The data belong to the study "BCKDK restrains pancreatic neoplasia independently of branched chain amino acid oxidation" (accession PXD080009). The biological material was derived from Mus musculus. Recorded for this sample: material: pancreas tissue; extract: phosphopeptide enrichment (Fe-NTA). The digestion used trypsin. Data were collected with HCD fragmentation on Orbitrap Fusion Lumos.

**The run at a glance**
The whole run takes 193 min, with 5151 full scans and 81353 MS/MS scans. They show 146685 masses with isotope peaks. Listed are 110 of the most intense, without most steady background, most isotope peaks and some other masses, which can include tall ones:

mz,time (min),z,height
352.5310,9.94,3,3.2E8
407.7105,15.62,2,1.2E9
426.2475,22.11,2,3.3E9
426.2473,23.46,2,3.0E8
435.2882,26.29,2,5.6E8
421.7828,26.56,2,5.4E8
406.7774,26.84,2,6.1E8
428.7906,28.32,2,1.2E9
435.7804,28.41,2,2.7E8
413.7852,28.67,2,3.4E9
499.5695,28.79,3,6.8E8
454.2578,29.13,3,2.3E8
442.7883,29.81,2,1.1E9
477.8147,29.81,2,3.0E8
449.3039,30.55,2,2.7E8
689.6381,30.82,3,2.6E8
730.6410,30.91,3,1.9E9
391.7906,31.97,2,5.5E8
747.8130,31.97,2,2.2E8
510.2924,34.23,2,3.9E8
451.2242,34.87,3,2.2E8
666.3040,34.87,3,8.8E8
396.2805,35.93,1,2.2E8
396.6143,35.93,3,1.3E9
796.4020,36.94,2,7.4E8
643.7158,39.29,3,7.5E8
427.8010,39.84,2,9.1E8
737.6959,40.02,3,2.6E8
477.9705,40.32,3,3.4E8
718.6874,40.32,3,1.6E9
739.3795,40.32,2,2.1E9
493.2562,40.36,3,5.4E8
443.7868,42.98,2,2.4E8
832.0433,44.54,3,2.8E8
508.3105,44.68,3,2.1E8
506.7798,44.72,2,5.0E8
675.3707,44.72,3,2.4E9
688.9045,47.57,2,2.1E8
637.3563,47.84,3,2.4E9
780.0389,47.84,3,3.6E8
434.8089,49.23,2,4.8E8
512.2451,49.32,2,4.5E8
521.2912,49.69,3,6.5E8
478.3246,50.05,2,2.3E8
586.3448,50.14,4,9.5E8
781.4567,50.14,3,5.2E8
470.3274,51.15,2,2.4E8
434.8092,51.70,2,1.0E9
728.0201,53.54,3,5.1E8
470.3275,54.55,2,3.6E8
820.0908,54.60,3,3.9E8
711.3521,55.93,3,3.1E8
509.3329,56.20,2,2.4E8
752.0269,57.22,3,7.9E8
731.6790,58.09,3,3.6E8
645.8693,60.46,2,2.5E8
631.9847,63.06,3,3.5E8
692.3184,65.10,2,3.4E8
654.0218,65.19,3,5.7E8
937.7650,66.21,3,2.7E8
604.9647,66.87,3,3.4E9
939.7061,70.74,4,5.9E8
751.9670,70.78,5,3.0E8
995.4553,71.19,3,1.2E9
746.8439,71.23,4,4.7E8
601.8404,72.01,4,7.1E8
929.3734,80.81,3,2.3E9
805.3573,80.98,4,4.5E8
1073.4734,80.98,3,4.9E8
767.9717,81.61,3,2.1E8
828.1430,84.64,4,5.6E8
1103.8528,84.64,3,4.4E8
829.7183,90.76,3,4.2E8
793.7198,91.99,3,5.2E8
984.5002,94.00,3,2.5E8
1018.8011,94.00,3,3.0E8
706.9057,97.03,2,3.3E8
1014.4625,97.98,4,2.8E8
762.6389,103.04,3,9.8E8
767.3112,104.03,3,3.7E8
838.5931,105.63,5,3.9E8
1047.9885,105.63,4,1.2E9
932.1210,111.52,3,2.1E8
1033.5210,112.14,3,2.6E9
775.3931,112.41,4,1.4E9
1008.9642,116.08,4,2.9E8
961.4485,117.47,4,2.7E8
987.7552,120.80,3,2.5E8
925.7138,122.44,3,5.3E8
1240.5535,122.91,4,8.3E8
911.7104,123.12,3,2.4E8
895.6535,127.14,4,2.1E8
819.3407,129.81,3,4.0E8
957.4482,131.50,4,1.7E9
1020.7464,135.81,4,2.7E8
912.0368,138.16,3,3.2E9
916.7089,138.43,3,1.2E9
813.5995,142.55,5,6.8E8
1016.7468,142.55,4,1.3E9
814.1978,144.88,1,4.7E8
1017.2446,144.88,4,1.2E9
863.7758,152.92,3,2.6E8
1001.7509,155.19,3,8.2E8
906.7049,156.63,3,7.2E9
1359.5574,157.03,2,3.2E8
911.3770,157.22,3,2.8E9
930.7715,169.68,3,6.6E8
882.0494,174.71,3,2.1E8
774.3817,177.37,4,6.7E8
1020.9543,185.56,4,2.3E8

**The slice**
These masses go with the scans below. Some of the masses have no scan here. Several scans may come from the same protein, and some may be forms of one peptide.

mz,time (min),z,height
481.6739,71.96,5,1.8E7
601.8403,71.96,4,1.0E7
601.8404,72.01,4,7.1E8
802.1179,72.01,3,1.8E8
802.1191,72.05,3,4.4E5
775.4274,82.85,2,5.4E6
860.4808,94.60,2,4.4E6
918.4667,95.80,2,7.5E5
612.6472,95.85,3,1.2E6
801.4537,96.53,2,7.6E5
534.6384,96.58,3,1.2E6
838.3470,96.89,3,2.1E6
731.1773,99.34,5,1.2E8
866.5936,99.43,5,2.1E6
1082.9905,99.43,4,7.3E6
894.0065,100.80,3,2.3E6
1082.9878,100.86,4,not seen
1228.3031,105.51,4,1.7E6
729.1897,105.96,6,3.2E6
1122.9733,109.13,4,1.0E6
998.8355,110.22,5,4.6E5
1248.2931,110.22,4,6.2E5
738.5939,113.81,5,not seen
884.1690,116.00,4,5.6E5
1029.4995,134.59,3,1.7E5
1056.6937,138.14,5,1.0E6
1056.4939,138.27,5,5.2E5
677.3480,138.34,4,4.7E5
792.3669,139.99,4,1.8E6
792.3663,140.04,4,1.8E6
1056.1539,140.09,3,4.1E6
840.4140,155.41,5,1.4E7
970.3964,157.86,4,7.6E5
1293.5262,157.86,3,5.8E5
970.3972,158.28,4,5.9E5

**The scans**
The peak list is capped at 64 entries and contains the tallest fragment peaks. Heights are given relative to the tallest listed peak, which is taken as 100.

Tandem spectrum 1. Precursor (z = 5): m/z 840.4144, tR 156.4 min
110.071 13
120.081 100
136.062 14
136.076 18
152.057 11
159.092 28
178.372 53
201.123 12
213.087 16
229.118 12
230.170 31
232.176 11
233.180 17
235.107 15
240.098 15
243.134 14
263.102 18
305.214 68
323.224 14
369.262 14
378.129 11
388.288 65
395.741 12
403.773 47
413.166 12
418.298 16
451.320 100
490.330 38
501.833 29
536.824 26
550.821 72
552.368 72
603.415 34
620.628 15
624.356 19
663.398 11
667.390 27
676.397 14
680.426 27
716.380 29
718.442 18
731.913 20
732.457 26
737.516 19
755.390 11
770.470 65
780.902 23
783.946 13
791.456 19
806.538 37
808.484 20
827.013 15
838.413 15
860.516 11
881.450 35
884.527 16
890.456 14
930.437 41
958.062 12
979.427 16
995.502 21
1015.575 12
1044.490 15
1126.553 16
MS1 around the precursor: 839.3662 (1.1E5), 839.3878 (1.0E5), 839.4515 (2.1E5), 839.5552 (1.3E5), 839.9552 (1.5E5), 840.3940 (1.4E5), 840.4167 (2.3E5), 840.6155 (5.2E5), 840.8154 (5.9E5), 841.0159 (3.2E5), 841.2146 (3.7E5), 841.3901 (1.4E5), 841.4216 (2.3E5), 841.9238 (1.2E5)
Top candidate: (+304.21)-K(+304.21)S(+79.97)PVFS(+79.97)DEDS(+79.97)DLDFDIGK(+304.21)LEQQTK(+304.21) 0.99
Matched peaks: 120.081 (immonium F); 201.123 (DL-CO internal); 229.118 (DL internal); 235.107 (DF-CO internal); 243.134 (LE internal); 263.102 (DF internal); 305.214 (cleaved tag); 369.262 (b_1++); 378.129 (DFD internal); 395.741 (y_4-H2O++); 403.773 (b_2-H3PO4++); 451.320 (y_1); 490.330 (GK(+304.21) internal); 501.833 (b_4-H3PO4++); 550.821 (b_4++); 552.368 (y_2); 603.415 (IGK(+304.21) internal); 624.356 (b_5++); 663.398 (y_3-NH3); 680.426 (y_3); 716.380 (b_7-H3PO4++); 718.442 (DIGK(+304.21) internal); 732.457 (GK(+304.21)LE internal); 737.516 (b_1); 770.470 (y_8++); 780.902 (b_8-H3PO4++); 791.456 (y_4-NH3); 806.538 (b_2-H3PO4); 808.484 (y_4); 827.013 (y_9++); 838.413 (b_9-H3PO4++); 884.527 (y_10++); 958.062 (y_11++); 979.427 (b_11-H3PO4++); 1015.575 (y_12++)

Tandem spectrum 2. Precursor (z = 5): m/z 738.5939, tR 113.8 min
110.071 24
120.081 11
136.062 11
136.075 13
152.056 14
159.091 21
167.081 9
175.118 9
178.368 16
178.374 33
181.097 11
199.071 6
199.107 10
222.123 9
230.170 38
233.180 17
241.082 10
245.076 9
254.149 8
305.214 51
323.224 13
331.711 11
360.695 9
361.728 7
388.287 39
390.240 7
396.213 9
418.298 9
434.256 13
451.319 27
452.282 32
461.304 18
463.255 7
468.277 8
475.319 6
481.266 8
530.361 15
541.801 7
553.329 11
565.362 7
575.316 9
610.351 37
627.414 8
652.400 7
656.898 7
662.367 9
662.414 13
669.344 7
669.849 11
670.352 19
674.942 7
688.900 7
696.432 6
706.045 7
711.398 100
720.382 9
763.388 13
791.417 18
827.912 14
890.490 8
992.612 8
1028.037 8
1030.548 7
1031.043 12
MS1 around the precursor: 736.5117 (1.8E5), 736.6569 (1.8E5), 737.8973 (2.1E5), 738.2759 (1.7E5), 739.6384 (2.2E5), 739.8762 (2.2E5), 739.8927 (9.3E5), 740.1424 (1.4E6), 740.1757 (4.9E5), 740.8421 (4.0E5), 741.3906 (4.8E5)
Top candidate: (+304.21)-ESAQAVAVALS(+79.97)PK(+304.21)ESSEDTEVPLPNK(+304.21) 0.60; else (+304.21)-ESAQAVAVALSPK(+304.21)ES(+79.97)SEDTEVPLPNK(+304.21) 0.10; else (+304.21)-ESAQAVAVALSPK(+304.21)ESS(+79.97)EDTEVPLPNK(+304.21) 0.10; else (+304.21)-ESAQAVAVALSPK(+304.21)ESSEDT(+79.97)EVPLPNK(+304.21) 0.05
These differ only in where the modification sits.
Matched peaks, taking the likeliest candidate: 305.214 (cleaved tag); 331.711 (y_3++); 434.256 (b_1); 451.319 (y_1); 565.362 (y_2); 662.414 (y_3); 720.382 (b_4); 791.417 (b_5); 890.490 (b_6)

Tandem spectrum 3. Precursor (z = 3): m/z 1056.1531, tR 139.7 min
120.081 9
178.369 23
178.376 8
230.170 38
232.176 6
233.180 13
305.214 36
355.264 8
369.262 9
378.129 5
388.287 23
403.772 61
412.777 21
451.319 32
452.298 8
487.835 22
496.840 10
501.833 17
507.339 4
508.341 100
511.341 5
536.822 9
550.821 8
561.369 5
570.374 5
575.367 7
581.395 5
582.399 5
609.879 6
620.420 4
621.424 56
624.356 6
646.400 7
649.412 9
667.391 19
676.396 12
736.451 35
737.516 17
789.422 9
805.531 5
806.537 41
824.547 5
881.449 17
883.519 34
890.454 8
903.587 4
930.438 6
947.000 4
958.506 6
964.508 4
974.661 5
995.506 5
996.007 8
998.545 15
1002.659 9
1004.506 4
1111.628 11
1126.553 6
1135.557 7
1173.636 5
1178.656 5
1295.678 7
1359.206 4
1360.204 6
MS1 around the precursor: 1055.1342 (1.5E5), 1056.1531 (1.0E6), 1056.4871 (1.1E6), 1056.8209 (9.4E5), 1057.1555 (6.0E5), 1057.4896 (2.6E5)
Against scan 1, this peptide measures about 1031.60 Da lighter. Recurring here: that scan's b_1, b_1++, b_4++, b_5++ and y_1.
Top candidate: (+304.21)-K(+304.21)S(+79.97)PVFS(+79.97)DEDS(+79.97)DLDFDIGK(+304.21) 0.98
Matched peaks: 120.081 (immonium F); 305.214 (cleaved tag); 369.262 (b_1++); 378.129 (DFD internal); 403.772 (b_2-H3PO4++); 451.319 (y_1); 452.298 (b_3-H3PO4++); 501.833 (b_4-H3PO4++); 508.341 (y_2); 550.821 (b_4++); 575.367 (b_5-H3PO4++); 621.424 (y_3); 624.356 (b_5++); 736.451 (y_4); 737.516 (b_1); 806.537 (b_2-H3PO4); 883.519 (y_5); 903.587 (b_3-H3PO4); 998.545 (y_6); 1002.659 (b_4-H3PO4); 1111.628 (y_7); 1295.678 (y_9-H3PO4)

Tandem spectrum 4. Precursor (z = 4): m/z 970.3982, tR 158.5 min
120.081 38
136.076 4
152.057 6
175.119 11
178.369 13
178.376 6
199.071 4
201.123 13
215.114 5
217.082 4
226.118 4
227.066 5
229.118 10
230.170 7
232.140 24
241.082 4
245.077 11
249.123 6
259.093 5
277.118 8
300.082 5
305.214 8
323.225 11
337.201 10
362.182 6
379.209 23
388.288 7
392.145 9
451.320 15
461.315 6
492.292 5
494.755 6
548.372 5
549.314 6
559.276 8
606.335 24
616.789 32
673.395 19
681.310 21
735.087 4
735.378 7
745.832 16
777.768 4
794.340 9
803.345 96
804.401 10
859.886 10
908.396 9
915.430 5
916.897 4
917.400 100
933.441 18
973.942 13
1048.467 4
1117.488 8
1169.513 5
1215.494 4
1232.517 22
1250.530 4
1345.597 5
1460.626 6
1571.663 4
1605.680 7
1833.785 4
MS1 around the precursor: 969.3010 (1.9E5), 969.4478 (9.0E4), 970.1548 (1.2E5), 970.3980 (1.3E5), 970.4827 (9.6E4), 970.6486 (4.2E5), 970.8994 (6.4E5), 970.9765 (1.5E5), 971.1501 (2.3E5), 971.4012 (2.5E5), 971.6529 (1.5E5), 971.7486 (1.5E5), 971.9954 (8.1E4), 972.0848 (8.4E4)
Top candidate: (+304.21)-RPDGEEEDEEDIDLFEDIDS(+79.97)DES(+79.97)EGGLFGR 0.99
Matched peaks: 120.081 (immonium F); 175.119 (y_1); 201.123 (DI-CO internal); 215.114 (y_2-NH3); 217.082 (ED-CO internal); 227.066 (ED-H2O internal); 229.118 (DI internal); 232.140 (y_2); 241.082 (EE-H2O internal); 245.077 (ED internal); 249.123 (FE-CO internal); 259.093 (EE internal); 277.118 (FE internal); 305.214 (cleaved tag); 337.201 (b_3++); 362.182 (y_3-NH3); 379.209 (y_3); 392.145 (FED internal); 461.315 (b_1); 492.292 (y_4); 494.755 (b_6++); 549.314 (y_5); 559.276 (b_7++); 606.335 (y_6); 616.789 (b_8++); 673.395 (b_3); 681.310 (b_9++); 735.378 (y_7); 745.832 (b_10++); 794.340 (b_11-H2O++); 803.345 (b_11++); 804.401 (y_8-H3PO4); 859.886 (b_12++); 908.396 (b_13-H2O++); 917.400 (b_13++); 933.441 (y_9-H3PO4); 973.942 (b_14++); 1048.467 (y_10-H3PO4); 1169.513 (b_17++); 1605.680 (b_11); 1833.785 (b_13)

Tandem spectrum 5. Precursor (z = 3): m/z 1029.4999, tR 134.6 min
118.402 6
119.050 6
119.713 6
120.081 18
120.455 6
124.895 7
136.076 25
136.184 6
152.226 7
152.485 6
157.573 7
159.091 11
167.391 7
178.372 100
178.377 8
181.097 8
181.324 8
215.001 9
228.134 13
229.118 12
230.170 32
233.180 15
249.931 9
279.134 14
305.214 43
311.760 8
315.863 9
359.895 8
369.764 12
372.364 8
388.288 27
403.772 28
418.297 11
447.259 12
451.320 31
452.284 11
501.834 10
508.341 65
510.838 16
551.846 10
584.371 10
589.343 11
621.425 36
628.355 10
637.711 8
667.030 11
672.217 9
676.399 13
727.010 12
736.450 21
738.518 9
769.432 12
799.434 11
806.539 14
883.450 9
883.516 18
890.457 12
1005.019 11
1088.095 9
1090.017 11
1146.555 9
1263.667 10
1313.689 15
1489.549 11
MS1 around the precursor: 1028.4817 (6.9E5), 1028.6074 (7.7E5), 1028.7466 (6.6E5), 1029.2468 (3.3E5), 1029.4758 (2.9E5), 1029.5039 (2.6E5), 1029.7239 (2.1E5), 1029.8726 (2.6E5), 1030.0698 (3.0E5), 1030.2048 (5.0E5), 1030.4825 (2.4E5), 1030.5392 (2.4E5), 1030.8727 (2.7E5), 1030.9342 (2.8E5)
Relative to scan 3, the neutral mass is about 79.96 Da lighter. The peaks in common include that scan's y_1, y_2, y_3, y_4 and y_5.
Top candidate: (+304.21)-K(+304.21)S(+79.97)PVFS(+79.97)DEDSDLDFDIGK(+304.21) 0.55; else (+304.21)-K(+304.21)S(+79.97)PVFSDEDS(+79.97)DLDFDIGK(+304.21) 0.30
These differ only in where the modification sits.
Matched peaks, taking the likeliest candidate: 120.081 (immonium F); 305.214 (cleaved tag); 403.772 (b_2-H3PO4++); 451.320 (y_1); 501.834 (b_4-H3PO4++); 508.341 (y_2); 621.425 (y_3); 736.450 (y_4); 806.539 (b_2-H3PO4); 883.516 (y_5); 1313.689 (y_9)

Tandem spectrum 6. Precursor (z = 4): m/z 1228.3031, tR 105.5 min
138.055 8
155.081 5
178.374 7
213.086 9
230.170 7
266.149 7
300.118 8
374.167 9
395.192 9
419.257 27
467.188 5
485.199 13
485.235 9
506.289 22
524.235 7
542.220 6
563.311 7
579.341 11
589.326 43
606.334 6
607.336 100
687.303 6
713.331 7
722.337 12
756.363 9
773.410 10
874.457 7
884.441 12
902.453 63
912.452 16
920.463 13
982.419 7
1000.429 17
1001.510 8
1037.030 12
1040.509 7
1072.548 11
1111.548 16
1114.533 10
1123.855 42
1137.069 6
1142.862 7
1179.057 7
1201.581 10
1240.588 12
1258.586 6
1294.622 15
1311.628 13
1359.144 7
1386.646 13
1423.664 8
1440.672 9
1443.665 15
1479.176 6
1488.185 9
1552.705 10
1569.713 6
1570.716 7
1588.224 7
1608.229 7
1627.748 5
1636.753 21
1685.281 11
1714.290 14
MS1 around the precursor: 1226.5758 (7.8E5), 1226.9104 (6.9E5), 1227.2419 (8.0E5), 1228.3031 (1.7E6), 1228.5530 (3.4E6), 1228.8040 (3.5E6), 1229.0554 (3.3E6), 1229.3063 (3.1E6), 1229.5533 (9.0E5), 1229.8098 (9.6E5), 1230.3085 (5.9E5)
Top candidate: (+304.21)-NST(+79.97)PSEPDSGQGPPAEEEEGEEEAAK(+304.21)EEAEAQGVRDHESL 0.50; else (+304.21)-NSTPS(+79.97)EPDSGQGPPAEEEEGEEEAAK(+304.21)EEAEAQGVRDHESL 0.50
These differ only in where the modification sits.
Matched peaks, taking the likeliest candidate: 155.081 (GP internal); 213.086 (PD internal); 266.149 (PPA internal); 300.118 (PDS internal); 395.192 (PPAE internal); 419.257 (b_1); 485.199 (PDSGQ internal); 485.235 (y_4); 506.289 (b_2); 524.235 (PPAEE internal); 542.220 (PDSGQG internal); 589.326 (b_3-H3PO4); 687.303 (b_3); 756.363 (y_6); 773.410 (b_5-H3PO4); 902.453 (b_6-H3PO4); 912.452 (y_8); 982.419 (b_6-H2O); 1000.429 (b_6); 1001.510 (y_15++); 1037.030 (y_16++); 1040.509 (y_9); 1072.548 (y_17++); 1111.548 (y_10); 1114.533 (b_8-H3PO4); 1123.855 (y_28+++); 1137.069 (y_18++); 1142.862 (y_29+++); 1201.581 (y_19++); 1240.588 (y_11); 1258.586 (b_10-H3PO4); 1294.622 (y_21++); 1311.628 (y_12); 1359.144 (y_22++); 1386.646 (b_11-H3PO4); 1423.664 (y_23++); 1440.672 (y_13); 1443.665 (b_12-H3PO4); 1479.176 (y_24-H2O++); 1488.185 (y_24++); 1552.705 (y_25++); 1569.713 (y_14); 1570.716 (y_14 iso1); 1588.224 (y_26++); 1627.748 (y_27-H2O++); 1636.753 (y_27++); 1685.281 (y_28++)

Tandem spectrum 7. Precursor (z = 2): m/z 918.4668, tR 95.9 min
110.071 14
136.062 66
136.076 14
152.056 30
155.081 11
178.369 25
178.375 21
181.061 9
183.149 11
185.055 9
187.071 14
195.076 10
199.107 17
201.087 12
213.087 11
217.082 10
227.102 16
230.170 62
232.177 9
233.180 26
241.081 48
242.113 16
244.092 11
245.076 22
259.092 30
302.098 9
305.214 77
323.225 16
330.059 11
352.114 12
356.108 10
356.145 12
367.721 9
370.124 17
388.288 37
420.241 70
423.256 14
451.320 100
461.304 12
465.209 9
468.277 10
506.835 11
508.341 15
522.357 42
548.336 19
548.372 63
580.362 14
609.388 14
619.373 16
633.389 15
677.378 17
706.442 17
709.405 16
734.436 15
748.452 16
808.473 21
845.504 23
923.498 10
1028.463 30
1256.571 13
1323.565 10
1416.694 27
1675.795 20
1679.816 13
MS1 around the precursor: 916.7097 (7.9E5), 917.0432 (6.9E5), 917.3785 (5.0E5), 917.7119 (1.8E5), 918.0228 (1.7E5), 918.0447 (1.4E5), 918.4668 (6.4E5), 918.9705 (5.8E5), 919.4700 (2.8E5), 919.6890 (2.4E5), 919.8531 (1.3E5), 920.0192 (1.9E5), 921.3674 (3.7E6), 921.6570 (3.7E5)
Top candidate: (+304.21)-N(+0.98)GWSYDVEEK(+304.21) 0.99
Matched peaks: 136.076 (immonium Y); 305.214 (cleaved tag); 420.241 (b_1); 451.320 (y_1); 580.362 (y_2); 709.405 (y_3); 808.473 (y_4); 923.498 (y_5); 1028.463 (b_6); 1256.571 (b_8); 1416.694 (y_9)

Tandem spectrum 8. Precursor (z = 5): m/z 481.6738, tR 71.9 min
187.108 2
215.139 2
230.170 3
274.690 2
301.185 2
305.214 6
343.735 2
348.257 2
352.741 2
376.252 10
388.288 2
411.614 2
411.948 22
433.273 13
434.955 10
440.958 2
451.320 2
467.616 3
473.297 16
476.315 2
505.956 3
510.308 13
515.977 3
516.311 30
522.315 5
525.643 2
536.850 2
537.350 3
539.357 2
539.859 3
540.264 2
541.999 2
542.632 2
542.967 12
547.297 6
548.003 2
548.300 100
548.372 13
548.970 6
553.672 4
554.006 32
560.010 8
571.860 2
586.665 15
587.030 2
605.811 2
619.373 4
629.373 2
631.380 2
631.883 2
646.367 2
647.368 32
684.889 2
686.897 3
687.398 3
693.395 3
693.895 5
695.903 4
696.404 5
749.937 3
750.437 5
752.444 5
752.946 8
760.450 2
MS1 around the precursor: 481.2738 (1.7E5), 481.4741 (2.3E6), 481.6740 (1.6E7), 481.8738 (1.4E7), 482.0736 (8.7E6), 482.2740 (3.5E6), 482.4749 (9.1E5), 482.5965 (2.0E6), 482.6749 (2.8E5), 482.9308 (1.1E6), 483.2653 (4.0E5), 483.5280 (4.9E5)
Top candidate: (+304.21)-AGDVLEDS(+79.97)PK(+304.21)RPK(+304.21) 0.99
Matched peaks: 274.690 (y_2++); 305.214 (cleaved tag); 348.257 (a_1); 352.741 (y_3++); 376.252 (b_1); 411.948 (y_5+++); 433.273 (b_2); 451.320 (y_1); 467.616 (y_6+++); 505.956 (y_7+++); 548.300 (b_3); 548.372 (y_2); 548.970 (y_8+++); 586.665 (y_9+++); 619.373 (a_4); 647.368 (b_4); 760.450 (b_5)

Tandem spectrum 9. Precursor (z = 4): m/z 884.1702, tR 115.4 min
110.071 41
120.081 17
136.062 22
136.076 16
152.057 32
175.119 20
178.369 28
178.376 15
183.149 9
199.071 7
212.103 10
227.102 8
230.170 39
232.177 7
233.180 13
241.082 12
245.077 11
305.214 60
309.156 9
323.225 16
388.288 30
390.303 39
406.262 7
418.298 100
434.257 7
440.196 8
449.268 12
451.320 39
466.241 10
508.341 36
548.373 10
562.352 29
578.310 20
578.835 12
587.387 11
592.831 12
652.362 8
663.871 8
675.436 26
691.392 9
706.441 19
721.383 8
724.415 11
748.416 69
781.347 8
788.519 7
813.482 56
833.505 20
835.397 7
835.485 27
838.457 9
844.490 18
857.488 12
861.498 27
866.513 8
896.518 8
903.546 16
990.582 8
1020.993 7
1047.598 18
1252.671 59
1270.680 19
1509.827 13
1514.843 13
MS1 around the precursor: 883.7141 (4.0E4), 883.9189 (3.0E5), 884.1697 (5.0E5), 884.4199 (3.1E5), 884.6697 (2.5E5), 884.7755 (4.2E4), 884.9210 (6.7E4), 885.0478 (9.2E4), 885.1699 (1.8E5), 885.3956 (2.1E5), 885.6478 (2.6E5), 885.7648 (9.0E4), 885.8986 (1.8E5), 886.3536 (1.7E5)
Top candidate: (+304.21)-GSIILDSGHLS(+79.97)TAS(+79.97)SSDDLK(+304.21)GEEGSFR 0.15; else (+304.21)-GSIILDSGHLS(+79.97)TASS(+79.97)SDDLK(+304.21)GEEGSFR 0.15; else (+304.21)-GSIILDSGHLS(+79.97)TASSS(+79.97)DDLK(+304.21)GEEGSFR 0.15; else (+304.21)-GSIILDSGHLS(+79.97)T(+79.97)ASSSDDLK(+304.21)GEEGSFR 0.10
These differ only in where the modification sits.
Matched peaks, taking the likeliest candidate: 110.071 (immonium H); 120.081 (immonium F); 175.119 (y_1); 305.214 (cleaved tag); 449.268 (b_2); 466.241 (y_4); 562.352 (b_3); 592.831 (b_9++); 663.871 (y_9++); 675.436 (b_4); 721.383 (y_10++); 781.347 (y_7); 788.519 (b_5); 903.546 (b_6); 990.582 (b_7); 1047.598 (b_8)

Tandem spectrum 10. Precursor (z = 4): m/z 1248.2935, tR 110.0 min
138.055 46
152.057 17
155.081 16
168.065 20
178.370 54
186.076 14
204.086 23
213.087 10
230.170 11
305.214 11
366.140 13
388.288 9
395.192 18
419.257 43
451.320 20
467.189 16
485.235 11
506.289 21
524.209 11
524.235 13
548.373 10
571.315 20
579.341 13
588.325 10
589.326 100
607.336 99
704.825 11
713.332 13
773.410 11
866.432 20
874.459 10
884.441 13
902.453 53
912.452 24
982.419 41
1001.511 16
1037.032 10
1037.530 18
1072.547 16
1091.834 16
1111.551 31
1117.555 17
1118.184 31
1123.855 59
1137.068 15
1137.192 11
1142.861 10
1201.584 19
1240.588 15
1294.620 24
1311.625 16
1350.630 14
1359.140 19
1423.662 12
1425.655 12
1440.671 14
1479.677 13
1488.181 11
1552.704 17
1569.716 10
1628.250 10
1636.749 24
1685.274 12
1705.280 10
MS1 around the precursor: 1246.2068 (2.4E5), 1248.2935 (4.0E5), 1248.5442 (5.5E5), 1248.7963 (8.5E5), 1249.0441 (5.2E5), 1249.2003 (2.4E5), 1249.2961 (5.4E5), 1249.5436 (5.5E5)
Top candidate: (+304.21)-NSTPS(+79.97)EPDS(+79.97)GQGPPAEEEEGEEEAAK(+304.21)EEAEAQGVRDHESL 0.85; else (+304.21)-NST(+79.97)PSEPDS(+79.97)GQGPPAEEEEGEEEAAK(+304.21)EEAEAQGVRDHESL 0.15
These differ only in where the modification sits.
Matched peaks, taking the likeliest candidate: 155.081 (GP internal); 213.087 (PD internal); 305.214 (cleaved tag); 395.192 (PPAE internal); 419.257 (b_1); 485.235 (y_4); 506.289 (b_2); 524.235 (PPAEE internal); 579.341 (a_3); 589.326 (b_3-H2O); 607.336 (b_3); 773.410 (b_5-H3PO4); 902.453 (b_6-H3PO4); 912.452 (y_8); 982.419 (b_6-H2O); 1001.511 (y_15++); 1037.032 (y_16++); 1037.530 (y_16++ iso1); 1072.547 (y_17++); 1111.551 (y_10); 1123.855 (y_28+++); 1137.068 (y_18++); 1142.861 (y_29+++); 1201.584 (y_19++); 1240.588 (y_11); 1294.620 (y_21++); 1311.625 (y_12); 1350.630 (y_22-NH3++); 1359.140 (y_22++); 1423.662 (y_23++); 1440.671 (y_13); 1479.677 (y_24-NH3++); 1488.181 (y_24++); 1552.704 (y_25++); 1569.716 (y_14); 1628.250 (y_27-NH3++); 1636.749 (y_27++); 1685.274 (y_28++); 1705.280 (y_29-NH3++)

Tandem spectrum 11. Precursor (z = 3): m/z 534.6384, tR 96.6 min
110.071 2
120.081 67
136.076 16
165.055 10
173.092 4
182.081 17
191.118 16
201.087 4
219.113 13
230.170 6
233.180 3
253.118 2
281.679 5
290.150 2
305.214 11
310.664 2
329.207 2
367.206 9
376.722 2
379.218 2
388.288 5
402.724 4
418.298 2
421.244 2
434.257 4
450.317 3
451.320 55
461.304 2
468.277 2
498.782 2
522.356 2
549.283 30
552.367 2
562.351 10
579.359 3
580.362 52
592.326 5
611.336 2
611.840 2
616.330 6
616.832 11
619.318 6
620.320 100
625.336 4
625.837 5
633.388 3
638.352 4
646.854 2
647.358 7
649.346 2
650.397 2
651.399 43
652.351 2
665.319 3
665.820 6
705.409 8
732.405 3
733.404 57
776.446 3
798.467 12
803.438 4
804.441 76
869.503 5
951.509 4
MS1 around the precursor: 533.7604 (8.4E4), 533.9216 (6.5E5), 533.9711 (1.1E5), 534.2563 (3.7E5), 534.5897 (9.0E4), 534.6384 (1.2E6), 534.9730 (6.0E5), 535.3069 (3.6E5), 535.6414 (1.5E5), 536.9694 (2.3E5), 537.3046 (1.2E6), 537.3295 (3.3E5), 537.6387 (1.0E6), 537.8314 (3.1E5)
Top candidate: (+304.21)-EDAIAFAEK(+304.21) 0.99
Matched peaks: 120.081 (immonium F); 173.092 (AE-CO internal); 191.118 (AF-CO internal); 201.087 (AE internal); 219.113 (AF internal); 281.679 (y_2-H2O++); 290.150 (AFA internal); 305.214 (cleaved tag); 434.257 (b_1); 451.320 (y_1); 549.283 (b_2); 562.351 (y_2-H2O); 580.362 (y_2); 592.326 (a_3); 620.320 (b_3); 633.388 (y_3-H2O); 651.399 (y_3); 705.409 (a_4); 733.404 (b_4); 776.446 (a_5); 798.467 (y_4); 804.441 (b_5); 869.503 (y_5); 951.509 (b_6)

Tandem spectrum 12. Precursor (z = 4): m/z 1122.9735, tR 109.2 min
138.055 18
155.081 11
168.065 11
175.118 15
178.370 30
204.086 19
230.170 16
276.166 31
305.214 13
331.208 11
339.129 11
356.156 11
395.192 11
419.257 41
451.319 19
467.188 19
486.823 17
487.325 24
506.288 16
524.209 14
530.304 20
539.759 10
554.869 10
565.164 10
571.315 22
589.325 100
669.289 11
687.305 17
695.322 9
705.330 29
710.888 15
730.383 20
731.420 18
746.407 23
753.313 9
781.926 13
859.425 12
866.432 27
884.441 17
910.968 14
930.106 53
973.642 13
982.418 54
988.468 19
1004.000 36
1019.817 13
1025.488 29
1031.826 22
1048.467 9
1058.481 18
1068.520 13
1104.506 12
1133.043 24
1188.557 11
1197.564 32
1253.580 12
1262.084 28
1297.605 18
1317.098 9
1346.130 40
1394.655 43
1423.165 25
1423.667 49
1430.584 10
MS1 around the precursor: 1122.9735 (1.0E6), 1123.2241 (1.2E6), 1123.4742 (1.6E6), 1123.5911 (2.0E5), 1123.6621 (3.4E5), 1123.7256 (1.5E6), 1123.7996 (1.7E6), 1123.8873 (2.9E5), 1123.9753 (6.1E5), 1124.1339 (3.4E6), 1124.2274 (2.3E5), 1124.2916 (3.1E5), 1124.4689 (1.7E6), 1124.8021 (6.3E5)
Top candidate: (+304.21)-NST(+79.97)PS(+79.97)EPDS(+79.97)GQGPPAEEEEGEEEAAK(+304.21)EEAEAQGVR 0.95
Matched peaks: 155.081 (GP internal); 175.118 (y_1); 305.214 (cleaved tag); 331.208 (y_3); 395.192 (PPAE internal); 419.257 (b_1); 506.288 (b_2); 530.304 (y_5); 565.164 (PDS(+79.97)GQ internal); 589.325 (b_3-H3PO4); 669.289 (b_3-H2O); 687.305 (b_3); 710.888 (y_10++); 730.383 (y_7); 746.407 (y_11++); 781.926 (y_12++); 859.425 (y_8); 910.968 (y_14++); 930.106 (y_23+++); 982.418 (b_6-H3PO4); 988.468 (y_9); 1004.000 (y_16++); 1068.520 (y_17++); 1133.043 (y_18++); 1188.557 (y_19-H2O++); 1197.564 (y_19++); 1253.580 (y_20-NH3++); 1262.084 (y_20++); 1297.605 (y_21++); 1346.130 (y_22++); 1394.655 (y_23++); 1423.165 (y_24++); 1423.667 (y_24++ iso1)

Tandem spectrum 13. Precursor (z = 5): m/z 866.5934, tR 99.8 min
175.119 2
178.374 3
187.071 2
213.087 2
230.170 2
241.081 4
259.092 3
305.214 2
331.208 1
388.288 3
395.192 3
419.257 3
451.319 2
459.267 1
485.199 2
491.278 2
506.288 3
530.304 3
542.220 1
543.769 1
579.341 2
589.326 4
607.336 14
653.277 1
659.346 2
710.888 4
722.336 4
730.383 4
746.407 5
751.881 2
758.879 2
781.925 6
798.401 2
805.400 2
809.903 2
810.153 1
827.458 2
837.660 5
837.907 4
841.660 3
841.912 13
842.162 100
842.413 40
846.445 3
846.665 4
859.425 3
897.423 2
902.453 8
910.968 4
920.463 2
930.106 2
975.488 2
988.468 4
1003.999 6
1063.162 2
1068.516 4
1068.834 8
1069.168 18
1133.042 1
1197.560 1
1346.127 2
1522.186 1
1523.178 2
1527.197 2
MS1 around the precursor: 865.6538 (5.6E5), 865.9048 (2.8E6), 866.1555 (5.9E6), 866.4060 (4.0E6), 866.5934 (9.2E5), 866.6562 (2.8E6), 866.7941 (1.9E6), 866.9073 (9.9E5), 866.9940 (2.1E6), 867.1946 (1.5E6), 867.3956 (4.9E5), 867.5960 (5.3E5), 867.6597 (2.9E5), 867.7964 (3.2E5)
Relative to scan 12, this peptide measures about 159.93 Da lighter. Shared peaks include scan 12's y_12++, y_14++, y_16++, y_17++, y_18++, y_19++, y_22++ and y_23+++.
Top candidate: (+304.21)-NSTPSEPDS(+79.97)GQGPPAEEEEGEEEAAK(+304.21)EEAEAQGVR 0.85; else (+304.21)-NSTPS(+79.97)EPDSGQGPPAEEEEGEEEAAK(+304.21)EEAEAQGVR 0.10
These differ only in where the modification sits.
Matched peaks, taking the likeliest candidate: 175.119 (y_1); 305.214 (cleaved tag); 331.208 (y_3); 395.192 (PPAE internal); 419.257 (b_1); 459.267 (y_4); 506.288 (b_2); 530.304 (y_5); 579.341 (a_3); 589.326 (b_3-H2O); 607.336 (b_3); 653.277 (PPAEEE internal); 659.346 (y_6); 710.888 (y_10++); 730.383 (y_7); 746.407 (y_11++); 781.925 (y_12++); 846.445 (y_13++); 859.425 (y_8); 902.453 (b_6-H2O); 910.968 (y_14++); 920.463 (b_6); 930.106 (y_23+++); 975.488 (y_15++); 988.468 (y_9); 1003.999 (y_16++); 1068.516 (y_17++); 1133.042 (y_18++); 1197.560 (y_19++); 1346.127 (y_22++)

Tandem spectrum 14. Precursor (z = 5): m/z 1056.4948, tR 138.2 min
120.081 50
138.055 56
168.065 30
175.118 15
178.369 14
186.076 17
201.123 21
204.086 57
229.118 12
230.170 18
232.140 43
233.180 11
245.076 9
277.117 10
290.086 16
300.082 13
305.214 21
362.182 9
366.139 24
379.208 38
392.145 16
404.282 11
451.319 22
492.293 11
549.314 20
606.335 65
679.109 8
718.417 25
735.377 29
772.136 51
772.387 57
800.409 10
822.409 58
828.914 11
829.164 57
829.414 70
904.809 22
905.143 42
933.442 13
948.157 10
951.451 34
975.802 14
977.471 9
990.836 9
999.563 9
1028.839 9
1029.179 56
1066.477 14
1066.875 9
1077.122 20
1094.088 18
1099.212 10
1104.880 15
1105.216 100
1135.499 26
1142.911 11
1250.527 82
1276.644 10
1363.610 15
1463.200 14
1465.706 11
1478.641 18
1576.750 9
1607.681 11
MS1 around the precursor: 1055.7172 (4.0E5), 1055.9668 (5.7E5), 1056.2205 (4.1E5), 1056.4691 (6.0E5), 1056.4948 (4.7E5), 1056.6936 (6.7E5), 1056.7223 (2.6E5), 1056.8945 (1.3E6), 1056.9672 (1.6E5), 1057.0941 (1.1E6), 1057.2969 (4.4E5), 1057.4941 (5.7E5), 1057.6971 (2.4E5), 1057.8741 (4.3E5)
Relative to scan 4, the neutral mass is about 1399.87 Da heavier. Shared peaks include that scan's y_1, y_2, y_3, y_4, y_5, y_6 and y_7.
Top candidate: (+304.21)-VEK(+304.21)EEEK(+304.21)RPDGEEEDEEDIDLFEDIDS(+79.97)DESEGGLFGR 0.99
Matched peaks: 120.081 (immonium F); 175.118 (y_1); 201.123 (DI-CO internal); 229.118 (DI internal); 232.140 (y_2); 245.076 (ED internal); 277.117 (FE internal); 305.214 (cleaved tag); 362.182 (y_3-NH3); 379.208 (y_3); 392.145 (FED internal); 404.282 (b_1); 492.293 (y_4); 549.314 (y_5); 606.335 (y_6); 718.417 (b_10+++); 735.377 (y_7); 822.409 (y_8); 904.809 (b_15+++); 905.143 (b_15+++ iso1); 933.442 (y_9-H2O); 951.451 (y_9); 990.836 (b_17+++); 1029.179 (b_18+++); 1066.477 (y_10); 1066.875 (b_19+++); 1077.122 (b_10++); 1105.216 (b_20+++); 1135.499 (y_11-H3PO4); 1142.911 (b_21+++); 1250.527 (y_12-H3PO4); 1363.610 (y_13-H3PO4); 1478.641 (y_14-H3PO4); 1607.681 (y_15-H3PO4)

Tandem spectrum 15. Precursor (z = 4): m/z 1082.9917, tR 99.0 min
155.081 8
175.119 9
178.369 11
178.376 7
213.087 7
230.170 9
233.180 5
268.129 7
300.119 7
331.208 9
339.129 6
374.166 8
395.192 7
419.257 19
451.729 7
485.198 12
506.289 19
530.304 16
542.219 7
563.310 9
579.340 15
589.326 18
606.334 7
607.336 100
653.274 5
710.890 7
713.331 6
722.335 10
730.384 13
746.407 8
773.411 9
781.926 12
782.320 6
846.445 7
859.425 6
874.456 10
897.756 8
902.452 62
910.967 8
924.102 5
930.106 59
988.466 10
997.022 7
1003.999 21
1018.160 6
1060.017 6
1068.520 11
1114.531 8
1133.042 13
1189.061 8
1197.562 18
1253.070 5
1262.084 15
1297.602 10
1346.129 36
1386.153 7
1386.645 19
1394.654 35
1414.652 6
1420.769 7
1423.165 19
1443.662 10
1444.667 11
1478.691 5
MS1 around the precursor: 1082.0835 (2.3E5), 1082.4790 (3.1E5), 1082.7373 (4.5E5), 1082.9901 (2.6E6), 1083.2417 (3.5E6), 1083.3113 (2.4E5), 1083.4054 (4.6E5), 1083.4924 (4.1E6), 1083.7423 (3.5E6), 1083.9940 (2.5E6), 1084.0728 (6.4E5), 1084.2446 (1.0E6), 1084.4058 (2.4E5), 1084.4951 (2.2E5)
The same neutral mass as scan 13, at another charge. A modification may sit on another residue here, which would move the fragments between the two sites. Shared peaks include that scan's y_13++, y_14++, y_16++, y_17++, y_18++, y_19++, y_22++ and y_23+++.
Top candidate: (+304.21)-NSTPS(+79.97)EPDSGQGPPAEEEEGEEEAAK(+304.21)EEAEAQGVR 0.95
Matched peaks: 155.081 (GP internal); 175.119 (y_1); 213.087 (PD internal); 300.119 (PDS internal); 331.208 (y_3); 395.192 (PPAE internal); 419.257 (b_1); 485.198 (PDSGQ internal); 506.289 (b_2); 530.304 (y_5); 542.219 (PDSGQG internal); 579.340 (a_3); 589.326 (b_3-H2O); 607.336 (b_3); 653.274 (PPAEEE internal); 710.890 (y_10++); 730.384 (y_7); 746.407 (y_11++); 773.411 (b_5-H3PO4); 781.926 (y_12++); 846.445 (y_13++); 859.425 (y_8); 897.756 (y_22+++); 902.452 (b_6-H3PO4); 910.967 (y_14++); 930.106 (y_23+++); 988.466 (y_9); 1003.999 (y_16++); 1068.520 (y_17++); 1114.531 (b_8-H3PO4); 1133.042 (y_18++); 1197.562 (y_19++); 1253.070 (y_20-H2O++); 1262.084 (y_20++); 1297.602 (y_21++); 1346.129 (y_22++); 1386.153 (y_23-NH3++); 1386.645 (b_11-H3PO4); 1394.654 (y_23++); 1414.652 (y_24-NH3++); 1420.769 (y_10); 1423.165 (y_24++); 1443.662 (b_12-H3PO4); 1444.667 (b_12-H3PO4 iso1); 1478.691 (y_25-NH3++)

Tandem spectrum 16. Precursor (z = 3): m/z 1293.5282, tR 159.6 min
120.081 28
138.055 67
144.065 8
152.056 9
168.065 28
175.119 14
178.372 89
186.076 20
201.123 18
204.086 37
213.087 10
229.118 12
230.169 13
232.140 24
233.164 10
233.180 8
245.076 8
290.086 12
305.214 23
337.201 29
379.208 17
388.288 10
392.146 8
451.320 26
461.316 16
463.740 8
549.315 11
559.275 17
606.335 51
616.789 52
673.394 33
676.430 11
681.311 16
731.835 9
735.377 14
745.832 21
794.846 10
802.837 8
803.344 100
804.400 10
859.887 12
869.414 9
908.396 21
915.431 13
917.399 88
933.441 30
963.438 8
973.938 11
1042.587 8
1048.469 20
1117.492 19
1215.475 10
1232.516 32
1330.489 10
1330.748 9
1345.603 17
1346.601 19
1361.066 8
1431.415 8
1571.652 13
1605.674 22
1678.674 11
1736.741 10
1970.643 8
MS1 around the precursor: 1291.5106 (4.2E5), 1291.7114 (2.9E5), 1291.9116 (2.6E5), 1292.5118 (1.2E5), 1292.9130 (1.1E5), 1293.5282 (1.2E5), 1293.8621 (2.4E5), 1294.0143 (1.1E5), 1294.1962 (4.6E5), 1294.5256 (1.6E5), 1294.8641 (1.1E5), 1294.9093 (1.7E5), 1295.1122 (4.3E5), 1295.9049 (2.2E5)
The same neutral mass as scan 4, in a different charge state. Recurring here: scan 4's b_13++, b_14++, y_1, y_2, y_3, y_5, y_6 and y_7.
Top candidate: (+304.21)-RPDGEEEDEEDIDLFEDIDS(+79.97)DES(+79.97)EGGLFGR 0.99
Matched peaks: 120.081 (immonium F); 175.119 (y_1); 201.123 (DI-CO internal); 213.087 (PD internal); 229.118 (DI internal); 232.140 (y_2); 245.076 (ED internal); 305.214 (cleaved tag); 337.201 (b_3++); 379.208 (y_3); 392.146 (FED internal); 461.316 (b_1); 549.315 (y_5); 559.275 (b_7++); 606.335 (y_6); 616.789 (b_8++); 673.394 (b_3); 681.311 (b_9++); 735.377 (y_7); 745.832 (b_10++); 803.344 (b_11++); 804.400 (y_8-H3PO4); 859.887 (b_12++); 908.396 (b_13-H2O++); 917.399 (b_13++); 933.441 (y_9-H3PO4); 973.938 (b_14++); 1048.469 (y_10-H3PO4); 1215.475 (y_11-H3PO4); 1330.489 (y_12-H3PO4); 1605.674 (b_11)

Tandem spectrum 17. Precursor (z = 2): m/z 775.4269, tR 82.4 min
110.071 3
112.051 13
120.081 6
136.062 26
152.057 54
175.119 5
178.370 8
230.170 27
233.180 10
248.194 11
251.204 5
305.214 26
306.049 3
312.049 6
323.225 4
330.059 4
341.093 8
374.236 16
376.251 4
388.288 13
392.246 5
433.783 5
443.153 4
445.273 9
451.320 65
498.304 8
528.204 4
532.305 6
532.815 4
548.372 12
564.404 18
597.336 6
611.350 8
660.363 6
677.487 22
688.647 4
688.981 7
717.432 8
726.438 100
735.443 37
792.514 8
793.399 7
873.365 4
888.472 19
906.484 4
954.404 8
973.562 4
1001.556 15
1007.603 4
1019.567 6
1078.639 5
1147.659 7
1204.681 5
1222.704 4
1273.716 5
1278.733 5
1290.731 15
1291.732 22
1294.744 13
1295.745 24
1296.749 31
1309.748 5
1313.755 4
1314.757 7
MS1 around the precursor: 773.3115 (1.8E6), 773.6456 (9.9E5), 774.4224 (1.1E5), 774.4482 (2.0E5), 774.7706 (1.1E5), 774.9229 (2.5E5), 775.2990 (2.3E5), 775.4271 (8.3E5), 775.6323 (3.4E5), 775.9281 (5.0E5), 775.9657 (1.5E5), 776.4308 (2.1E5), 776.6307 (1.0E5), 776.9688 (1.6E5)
Top candidate: (+304.21)-S(+79.97)ASQDLIK(+304.21) 0.98
Matched peaks: 305.214 (cleaved tag); 445.273 (b_2-H3PO4); 451.320 (y_1); 532.305 (b_3-H3PO4); 564.404 (y_2); 660.363 (b_4-H3PO4); 677.487 (y_3); 726.438 (precursor-H3PO4++); 792.514 (y_4); 873.365 (b_5); 888.472 (b_6-H3PO4); 1001.556 (b_7-H3PO4); 1007.603 (y_6); 1078.639 (y_7)

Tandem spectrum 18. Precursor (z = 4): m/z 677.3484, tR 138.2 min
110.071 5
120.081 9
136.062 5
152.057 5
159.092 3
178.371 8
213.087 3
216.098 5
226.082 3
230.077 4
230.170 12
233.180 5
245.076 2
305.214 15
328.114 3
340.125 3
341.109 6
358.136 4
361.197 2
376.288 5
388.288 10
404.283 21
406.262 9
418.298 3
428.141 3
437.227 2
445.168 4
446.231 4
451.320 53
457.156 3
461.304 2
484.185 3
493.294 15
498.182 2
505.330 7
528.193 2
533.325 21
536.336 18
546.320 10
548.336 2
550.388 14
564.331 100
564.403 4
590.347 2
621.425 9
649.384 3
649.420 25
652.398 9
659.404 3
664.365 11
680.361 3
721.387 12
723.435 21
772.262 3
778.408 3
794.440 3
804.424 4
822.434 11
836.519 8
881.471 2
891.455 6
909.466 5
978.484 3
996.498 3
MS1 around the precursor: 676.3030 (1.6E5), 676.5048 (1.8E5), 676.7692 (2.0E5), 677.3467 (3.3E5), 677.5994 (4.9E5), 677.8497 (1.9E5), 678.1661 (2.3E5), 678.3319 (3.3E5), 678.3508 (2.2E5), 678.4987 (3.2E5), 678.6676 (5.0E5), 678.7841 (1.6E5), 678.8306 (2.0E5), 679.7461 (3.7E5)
Top candidate: (+304.21)-VTFALPDDEAEDTS(+79.97)PLAVK(+304.21) 0.80; else (+304.21)-VTFALPDDEAEDT(+79.97)SPLAVK(+304.21) 0.10
These differ only in where the modification sits.
Matched peaks, taking the likeliest candidate: 120.081 (immonium F); 305.214 (cleaved tag); 328.114 (PDD internal); 376.288 (a_1); 404.283 (b_1); 451.320 (y_1); 457.156 (PDDE internal); 505.330 (b_2); 528.193 (PDDEA internal); 550.388 (y_2); 621.425 (y_3); 652.398 (b_3); 723.435 (b_4); 836.519 (b_5)

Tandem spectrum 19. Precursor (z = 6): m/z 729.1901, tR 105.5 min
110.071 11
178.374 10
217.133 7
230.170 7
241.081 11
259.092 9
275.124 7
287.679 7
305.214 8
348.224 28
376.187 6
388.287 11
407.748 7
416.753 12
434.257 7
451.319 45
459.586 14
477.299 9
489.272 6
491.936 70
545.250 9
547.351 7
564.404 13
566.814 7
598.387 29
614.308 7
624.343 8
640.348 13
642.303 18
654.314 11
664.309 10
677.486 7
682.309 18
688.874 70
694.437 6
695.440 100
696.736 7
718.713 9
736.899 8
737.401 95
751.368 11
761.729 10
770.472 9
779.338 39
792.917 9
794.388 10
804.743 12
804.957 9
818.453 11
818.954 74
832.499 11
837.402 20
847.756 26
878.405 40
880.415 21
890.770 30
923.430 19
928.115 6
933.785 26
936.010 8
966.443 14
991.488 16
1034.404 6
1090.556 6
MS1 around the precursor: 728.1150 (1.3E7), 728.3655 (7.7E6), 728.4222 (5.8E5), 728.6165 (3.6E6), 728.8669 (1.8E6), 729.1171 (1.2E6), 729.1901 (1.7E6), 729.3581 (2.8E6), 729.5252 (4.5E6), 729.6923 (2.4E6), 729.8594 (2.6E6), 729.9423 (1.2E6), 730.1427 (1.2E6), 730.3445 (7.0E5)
Top candidate: (+304.21)-EDDDVIVNK(+304.21)PHVS(+79.97)DEEEEEPPFYHHPFK(+304.21) 0.99
Matched peaks: 110.071 (immonium H); 241.081 (EE-H2O internal); 259.092 (EE internal); 275.124 (HH internal); 305.214 (cleaved tag); 348.224 (y_3++); 416.753 (y_4++); 434.257 (b_1); 451.319 (y_1); 459.586 (y_8+++); 491.936 (y_9+++); 545.250 (PFYH internal); 547.351 (NK(+304.21) internal); 566.814 (y_6++); 598.387 (y_2); 624.343 (b_11+++); 640.348 (y_7++); 642.303 (PPFYH internal); 664.309 (b_3); 682.309 (PFYHH internal); 688.874 (y_8++); 695.440 (y_3); 737.401 (y_9++); 751.368 (b_14+++); 779.338 (b_4); 792.917 (y_10-H2O++); 794.388 (b_15+++); 818.954 (b_9++); 832.499 (y_4); 837.402 (b_16+++); 878.405 (b_5); 880.415 (b_17+++); 923.430 (b_18+++); 936.010 (b_11++); 966.443 (b_19+++); 991.488 (b_6); 1090.556 (b_7)

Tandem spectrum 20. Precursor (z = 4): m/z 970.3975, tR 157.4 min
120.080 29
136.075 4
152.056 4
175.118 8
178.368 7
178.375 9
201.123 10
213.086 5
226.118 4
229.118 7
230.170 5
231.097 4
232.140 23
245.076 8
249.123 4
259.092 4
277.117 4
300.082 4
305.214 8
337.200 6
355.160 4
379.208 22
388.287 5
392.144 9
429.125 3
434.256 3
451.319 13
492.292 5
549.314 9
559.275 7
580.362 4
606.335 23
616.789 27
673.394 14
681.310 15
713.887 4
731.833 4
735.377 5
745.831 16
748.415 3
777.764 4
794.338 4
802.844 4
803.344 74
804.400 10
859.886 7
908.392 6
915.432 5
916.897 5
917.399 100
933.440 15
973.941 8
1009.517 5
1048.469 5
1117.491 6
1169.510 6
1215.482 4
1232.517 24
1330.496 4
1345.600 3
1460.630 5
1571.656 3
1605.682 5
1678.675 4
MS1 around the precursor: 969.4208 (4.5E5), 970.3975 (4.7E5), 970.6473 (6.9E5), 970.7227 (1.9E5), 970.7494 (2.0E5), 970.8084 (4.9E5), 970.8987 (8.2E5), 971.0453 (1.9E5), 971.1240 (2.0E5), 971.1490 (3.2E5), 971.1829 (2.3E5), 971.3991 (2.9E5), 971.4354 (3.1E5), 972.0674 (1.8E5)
The same neutral mass as scan 16, in a different charge state, but 2 min earlier. The peaks in common include that scan's b_13++, b_14++, y_1, y_2, y_3, y_5, y_6 and y_7.
Top candidate: (+304.21)-RPDGEEEDEEDIDLFEDIDS(+79.97)DES(+79.97)EGGLFGR 0.99
Matched peaks: 120.080 (immonium F); 175.118 (y_1); 201.123 (DI-CO internal); 213.086 (PD internal); 229.118 (DI internal); 231.097 (EE-CO internal); 232.140 (y_2); 245.076 (ED internal); 249.123 (FE-CO internal); 259.092 (EE internal); 277.117 (FE internal); 305.214 (cleaved tag); 337.200 (b_3++); 379.208 (y_3); 392.144 (FED internal); 492.292 (y_4); 549.314 (y_5); 559.275 (b_7++); 606.335 (y_6); 616.789 (b_8++); 673.394 (b_3); 681.310 (b_9++); 735.377 (y_7); 745.831 (b_10++); 794.338 (b_11-H2O++); 803.344 (b_11++); 804.400 (y_8-H3PO4); 859.886 (b_12++); 908.392 (b_13-H2O++); 917.399 (b_13++); 933.440 (y_9-H3PO4); 973.941 (b_14++); 1048.469 (y_10-H3PO4); 1169.510 (b_17++); 1330.496 (y_12-H3PO4); 1605.682 (b_11)

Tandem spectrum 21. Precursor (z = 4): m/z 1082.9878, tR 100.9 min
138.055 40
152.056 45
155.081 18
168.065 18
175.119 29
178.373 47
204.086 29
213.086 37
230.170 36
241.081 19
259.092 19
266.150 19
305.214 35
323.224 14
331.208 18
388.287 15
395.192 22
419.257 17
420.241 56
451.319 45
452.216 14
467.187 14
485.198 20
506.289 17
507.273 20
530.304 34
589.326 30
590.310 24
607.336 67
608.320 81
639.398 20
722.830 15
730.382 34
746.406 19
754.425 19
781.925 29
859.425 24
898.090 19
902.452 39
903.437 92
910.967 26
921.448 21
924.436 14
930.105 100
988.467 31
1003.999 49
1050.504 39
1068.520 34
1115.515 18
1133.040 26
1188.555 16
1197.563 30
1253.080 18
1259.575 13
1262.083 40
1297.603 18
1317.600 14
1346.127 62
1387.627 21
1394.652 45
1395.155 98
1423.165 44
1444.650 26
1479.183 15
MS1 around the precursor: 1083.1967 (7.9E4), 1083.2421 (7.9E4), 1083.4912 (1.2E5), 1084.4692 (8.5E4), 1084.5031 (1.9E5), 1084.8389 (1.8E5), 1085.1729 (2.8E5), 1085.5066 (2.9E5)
The same neutral mass as scan 13, at another charge. A modification may sit on another residue here, which would move the fragments between the two sites. Shared peaks include that scan's y_12++, y_14++, y_16++, y_17++, y_18++, y_19++, y_22++ and y_23+++.
Top candidate: (+304.21)-NSTPS(+79.97)EPDSGQGPPAEEEEGEEEAAK(+304.21)EEAEAQGVR 0.60; else (+304.21)-NSTPSEPDS(+79.97)GQGPPAEEEEGEEEAAK(+304.21)EEAEAQGVR 0.35
These differ only in where the modification sits.
Matched peaks, taking the likeliest candidate: 155.081 (GP internal); 175.119 (y_1); 213.086 (PD internal); 241.081 (EE-H2O internal); 259.092 (EE internal); 266.150 (PPA internal); 305.214 (cleaved tag); 331.208 (y_3); 395.192 (PPAE internal); 419.257 (b_1); 485.198 (PDSGQ internal); 506.289 (b_2); 530.304 (y_5); 589.326 (b_3-H2O); 590.310 (b_3-NH3); 607.336 (b_3); 730.382 (y_7); 746.406 (y_11++); 781.925 (y_12++); 859.425 (y_8); 902.452 (b_6-H3PO4); 910.967 (y_14++); 930.105 (y_23+++); 988.467 (y_9); 1003.999 (y_16++); 1068.520 (y_17++); 1133.040 (y_18++); 1188.555 (y_19-H2O++); 1197.563 (y_19++); 1253.080 (y_20-H2O++); 1262.083 (y_20++); 1297.603 (y_21++); 1346.127 (y_22++); 1394.652 (y_23++); 1395.155 (y_23++ iso1); 1423.165 (y_24++)

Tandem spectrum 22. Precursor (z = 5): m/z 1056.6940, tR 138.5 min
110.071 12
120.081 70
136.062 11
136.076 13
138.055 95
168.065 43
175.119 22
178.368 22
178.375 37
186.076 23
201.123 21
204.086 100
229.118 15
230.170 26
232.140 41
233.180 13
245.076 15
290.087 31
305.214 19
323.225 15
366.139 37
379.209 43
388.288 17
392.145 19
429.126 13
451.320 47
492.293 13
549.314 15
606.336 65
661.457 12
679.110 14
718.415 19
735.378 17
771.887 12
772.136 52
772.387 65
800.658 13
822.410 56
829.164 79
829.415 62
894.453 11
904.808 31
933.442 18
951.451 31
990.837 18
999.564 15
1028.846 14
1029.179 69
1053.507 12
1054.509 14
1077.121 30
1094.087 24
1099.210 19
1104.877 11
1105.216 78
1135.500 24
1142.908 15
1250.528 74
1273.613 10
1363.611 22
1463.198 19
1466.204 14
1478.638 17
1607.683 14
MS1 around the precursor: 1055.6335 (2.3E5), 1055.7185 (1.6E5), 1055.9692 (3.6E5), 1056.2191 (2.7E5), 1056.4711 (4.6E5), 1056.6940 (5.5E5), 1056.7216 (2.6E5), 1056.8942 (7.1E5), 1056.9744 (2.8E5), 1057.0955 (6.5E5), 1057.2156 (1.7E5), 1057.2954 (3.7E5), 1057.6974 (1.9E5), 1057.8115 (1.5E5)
Top candidate: (+304.21)-VEK(+304.21)EEEK(+304.21)RPDGEEEDEEDIDLFEDIDS(+79.97)DESEGGLFGR at M+1 0.98
Matched peaks: 120.081 (immonium F); 175.119 (y_1); 201.123 (DI-CO internal); 229.118 (DI internal); 232.140 (y_2); 245.076 (ED internal); 305.214 (cleaved tag); 379.209 (y_3); 392.145 (FED internal); 492.293 (y_4); 549.314 (y_5); 606.336 (y_6); 718.415 (b_10+++); 735.378 (y_7); 822.410 (y_8); 904.808 (b_15+++); 933.442 (y_9-H2O); 951.451 (y_9); 990.837 (b_17+++); 1029.179 (b_18+++); 1077.121 (b_10++); 1105.216 (b_20+++); 1135.500 (y_11-H3PO4); 1142.908 (b_21+++); 1250.528 (y_12-H3PO4); 1363.611 (y_13-H3PO4); 1478.638 (y_14-H3PO4); 1607.683 (y_15-H3PO4)

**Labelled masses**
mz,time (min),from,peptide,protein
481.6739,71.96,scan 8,(+304.21)-AGDVLEDS(+79.97)PK(+304.21)RPK(+304.21),Hdgf
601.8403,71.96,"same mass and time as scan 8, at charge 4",(+304.21)-AGDVLEDS(+79.97)PK(+304.21)RPK(+304.21),Hdgf
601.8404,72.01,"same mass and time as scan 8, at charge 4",(+304.21)-AGDVLEDS(+79.97)PK(+304.21)RPK(+304.21),Hdgf
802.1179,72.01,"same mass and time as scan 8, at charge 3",(+304.21)-AGDVLEDS(+79.97)PK(+304.21)RPK(+304.21),Hdgf
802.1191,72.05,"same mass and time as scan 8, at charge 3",(+304.21)-AGDVLEDS(+79.97)PK(+304.21)RPK(+304.21),Hdgf
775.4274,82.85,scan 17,(+304.21)-S(+79.97)ASQDLIK(+304.21),Limch1
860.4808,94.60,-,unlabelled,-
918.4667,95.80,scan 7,(+304.21)-N(+0.98)GWSYDVEEK(+304.21),Ndufs4
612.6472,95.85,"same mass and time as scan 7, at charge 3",(+304.21)-N(+0.98)GWSYDVEEK(+304.21),Ndufs4
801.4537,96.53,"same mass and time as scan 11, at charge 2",(+304.21)-EDAIAFAEK(+304.21),Ndufs4
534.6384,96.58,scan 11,(+304.21)-EDAIAFAEK(+304.21),Ndufs4
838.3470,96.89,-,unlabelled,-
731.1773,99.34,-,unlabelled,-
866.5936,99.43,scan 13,(+304.21)-NSTPSEPDS(+79.97)GQGPPAEEEEGEEEAAK(+304.21)EEAEAQGVR (site uncertain),Hdgf
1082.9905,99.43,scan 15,(+304.21)-NSTPS(+79.97)EPDSGQGPPAEEEEGEEEAAK(+304.21)EEAEAQGVR,Hdgf
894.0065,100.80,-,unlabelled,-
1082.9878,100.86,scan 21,(+304.21)-NSTPS(+79.97)EPDSGQGPPAEEEEGEEEAAK(+304.21)EEAEAQGVR (site uncertain),Hdgf
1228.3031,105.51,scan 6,(+304.21)-NST(+79.97)PSEPDSGQGPPAEEEEGEEEAAK(+304.21)EEAEAQGVRDHESL (site uncertain),Hdgf
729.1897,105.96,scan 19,(+304.21)-EDDDVIVNK(+304.21)PHVS(+79.97)DEEEEEPPFYHHPFK(+304.21),Son
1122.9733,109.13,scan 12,(+304.21)-NST(+79.97)PS(+79.97)EPDS(+79.97)GQGPPAEEEEGEEEAAK(+304.21)EEAEAQGVR,Hdgf
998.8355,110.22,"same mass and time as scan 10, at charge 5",(+304.21)-NSTPS(+79.97)EPDS(+79.97)GQGPPAEEEEGEEEAAK(+304.21)EEAEAQGVRDHESL (site uncertain),Hdgf
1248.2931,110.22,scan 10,(+304.21)-NSTPS(+79.97)EPDS(+79.97)GQGPPAEEEEGEEEAAK(+304.21)EEAEAQGVRDHESL (site uncertain),Hdgf
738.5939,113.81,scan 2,(+304.21)-ESAQAVAVALS(+79.97)PK(+304.21)ESSEDTEVPLPNK(+304.21) (site uncertain),Son
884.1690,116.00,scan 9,(+304.21)-GSIILDSGHLS(+79.97)TAS(+79.97)SSDDLK(+304.21)GEEGSFR (only a guess),"Myo18a, if the peptide is right"
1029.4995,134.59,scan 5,(+304.21)-K(+304.21)S(+79.97)PVFS(+79.97)DEDSDLDFDIGK(+304.21) (site uncertain),Mphosph10
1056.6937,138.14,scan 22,(+304.21)-VEK(+304.21)EEEK(+304.21)RPDGEEEDEEDIDLFEDIDS(+79.97)DESEGGLFGR at M+1,Mphosph10
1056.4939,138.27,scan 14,(+304.21)-VEK(+304.21)EEEK(+304.21)RPDGEEEDEEDIDLFEDIDS(+79.97)DESEGGLFGR,Mphosph10
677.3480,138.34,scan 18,(+304.21)-VTFALPDDEAEDTS(+79.97)PLAVK(+304.21) (site uncertain),Mphosph10
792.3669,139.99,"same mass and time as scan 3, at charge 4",(+304.21)-K(+304.21)S(+79.97)PVFS(+79.97)DEDS(+79.97)DLDFDIGK(+304.21),Mphosph10
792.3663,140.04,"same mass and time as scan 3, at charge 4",(+304.21)-K(+304.21)S(+79.97)PVFS(+79.97)DEDS(+79.97)DLDFDIGK(+304.21),Mphosph10
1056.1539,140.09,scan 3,(+304.21)-K(+304.21)S(+79.97)PVFS(+79.97)DEDS(+79.97)DLDFDIGK(+304.21),Mphosph10
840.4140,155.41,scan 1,(+304.21)-K(+304.21)S(+79.97)PVFS(+79.97)DEDS(+79.97)DLDFDIGK(+304.21)LEQQTK(+304.21),Mphosph10
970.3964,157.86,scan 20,(+304.21)-RPDGEEEDEEDIDLFEDIDS(+79.97)DES(+79.97)EGGLFGR,Mphosph10
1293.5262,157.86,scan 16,(+304.21)-RPDGEEEDEEDIDLFEDIDS(+79.97)DES(+79.97)EGGLFGR,Mphosph10
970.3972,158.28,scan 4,(+304.21)-RPDGEEEDEEDIDLFEDIDS(+79.97)DES(+79.97)EGGLFGR,Mphosph10

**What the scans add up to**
- Scans 1, 3, 4, 5, 14, 16, 18, 20 and 22: 5 peptides of U3 small nucleolar ribonucleoprotein protein MPP10 (Mphosph10, Q810V0). These scans cover residues 163-186, 218-254 and 333-351 of its 681 residues.
- Scans 2 and 19: 2 peptides of Protein SON (Son, Q9QX47). These scans cover residues 1713-1738 and 2135-2162 of its 2444 residues.
- Scans 6, 8, 10, 12, 13, 15 and 21: 3 peptides of Hepatoma-derived growth factor (Hdgf, P51859). These scans cover residues 158-170 and 198-237 of its 237 residues.
- Scans 7 and 11: 2 peptides of NADH dehydrogenase [ubiquinone] iron-sulfur protein 4, mitochondrial (Ndufs4, Q9CXZ1). These scans cover residues 132-150 of its 175 residues.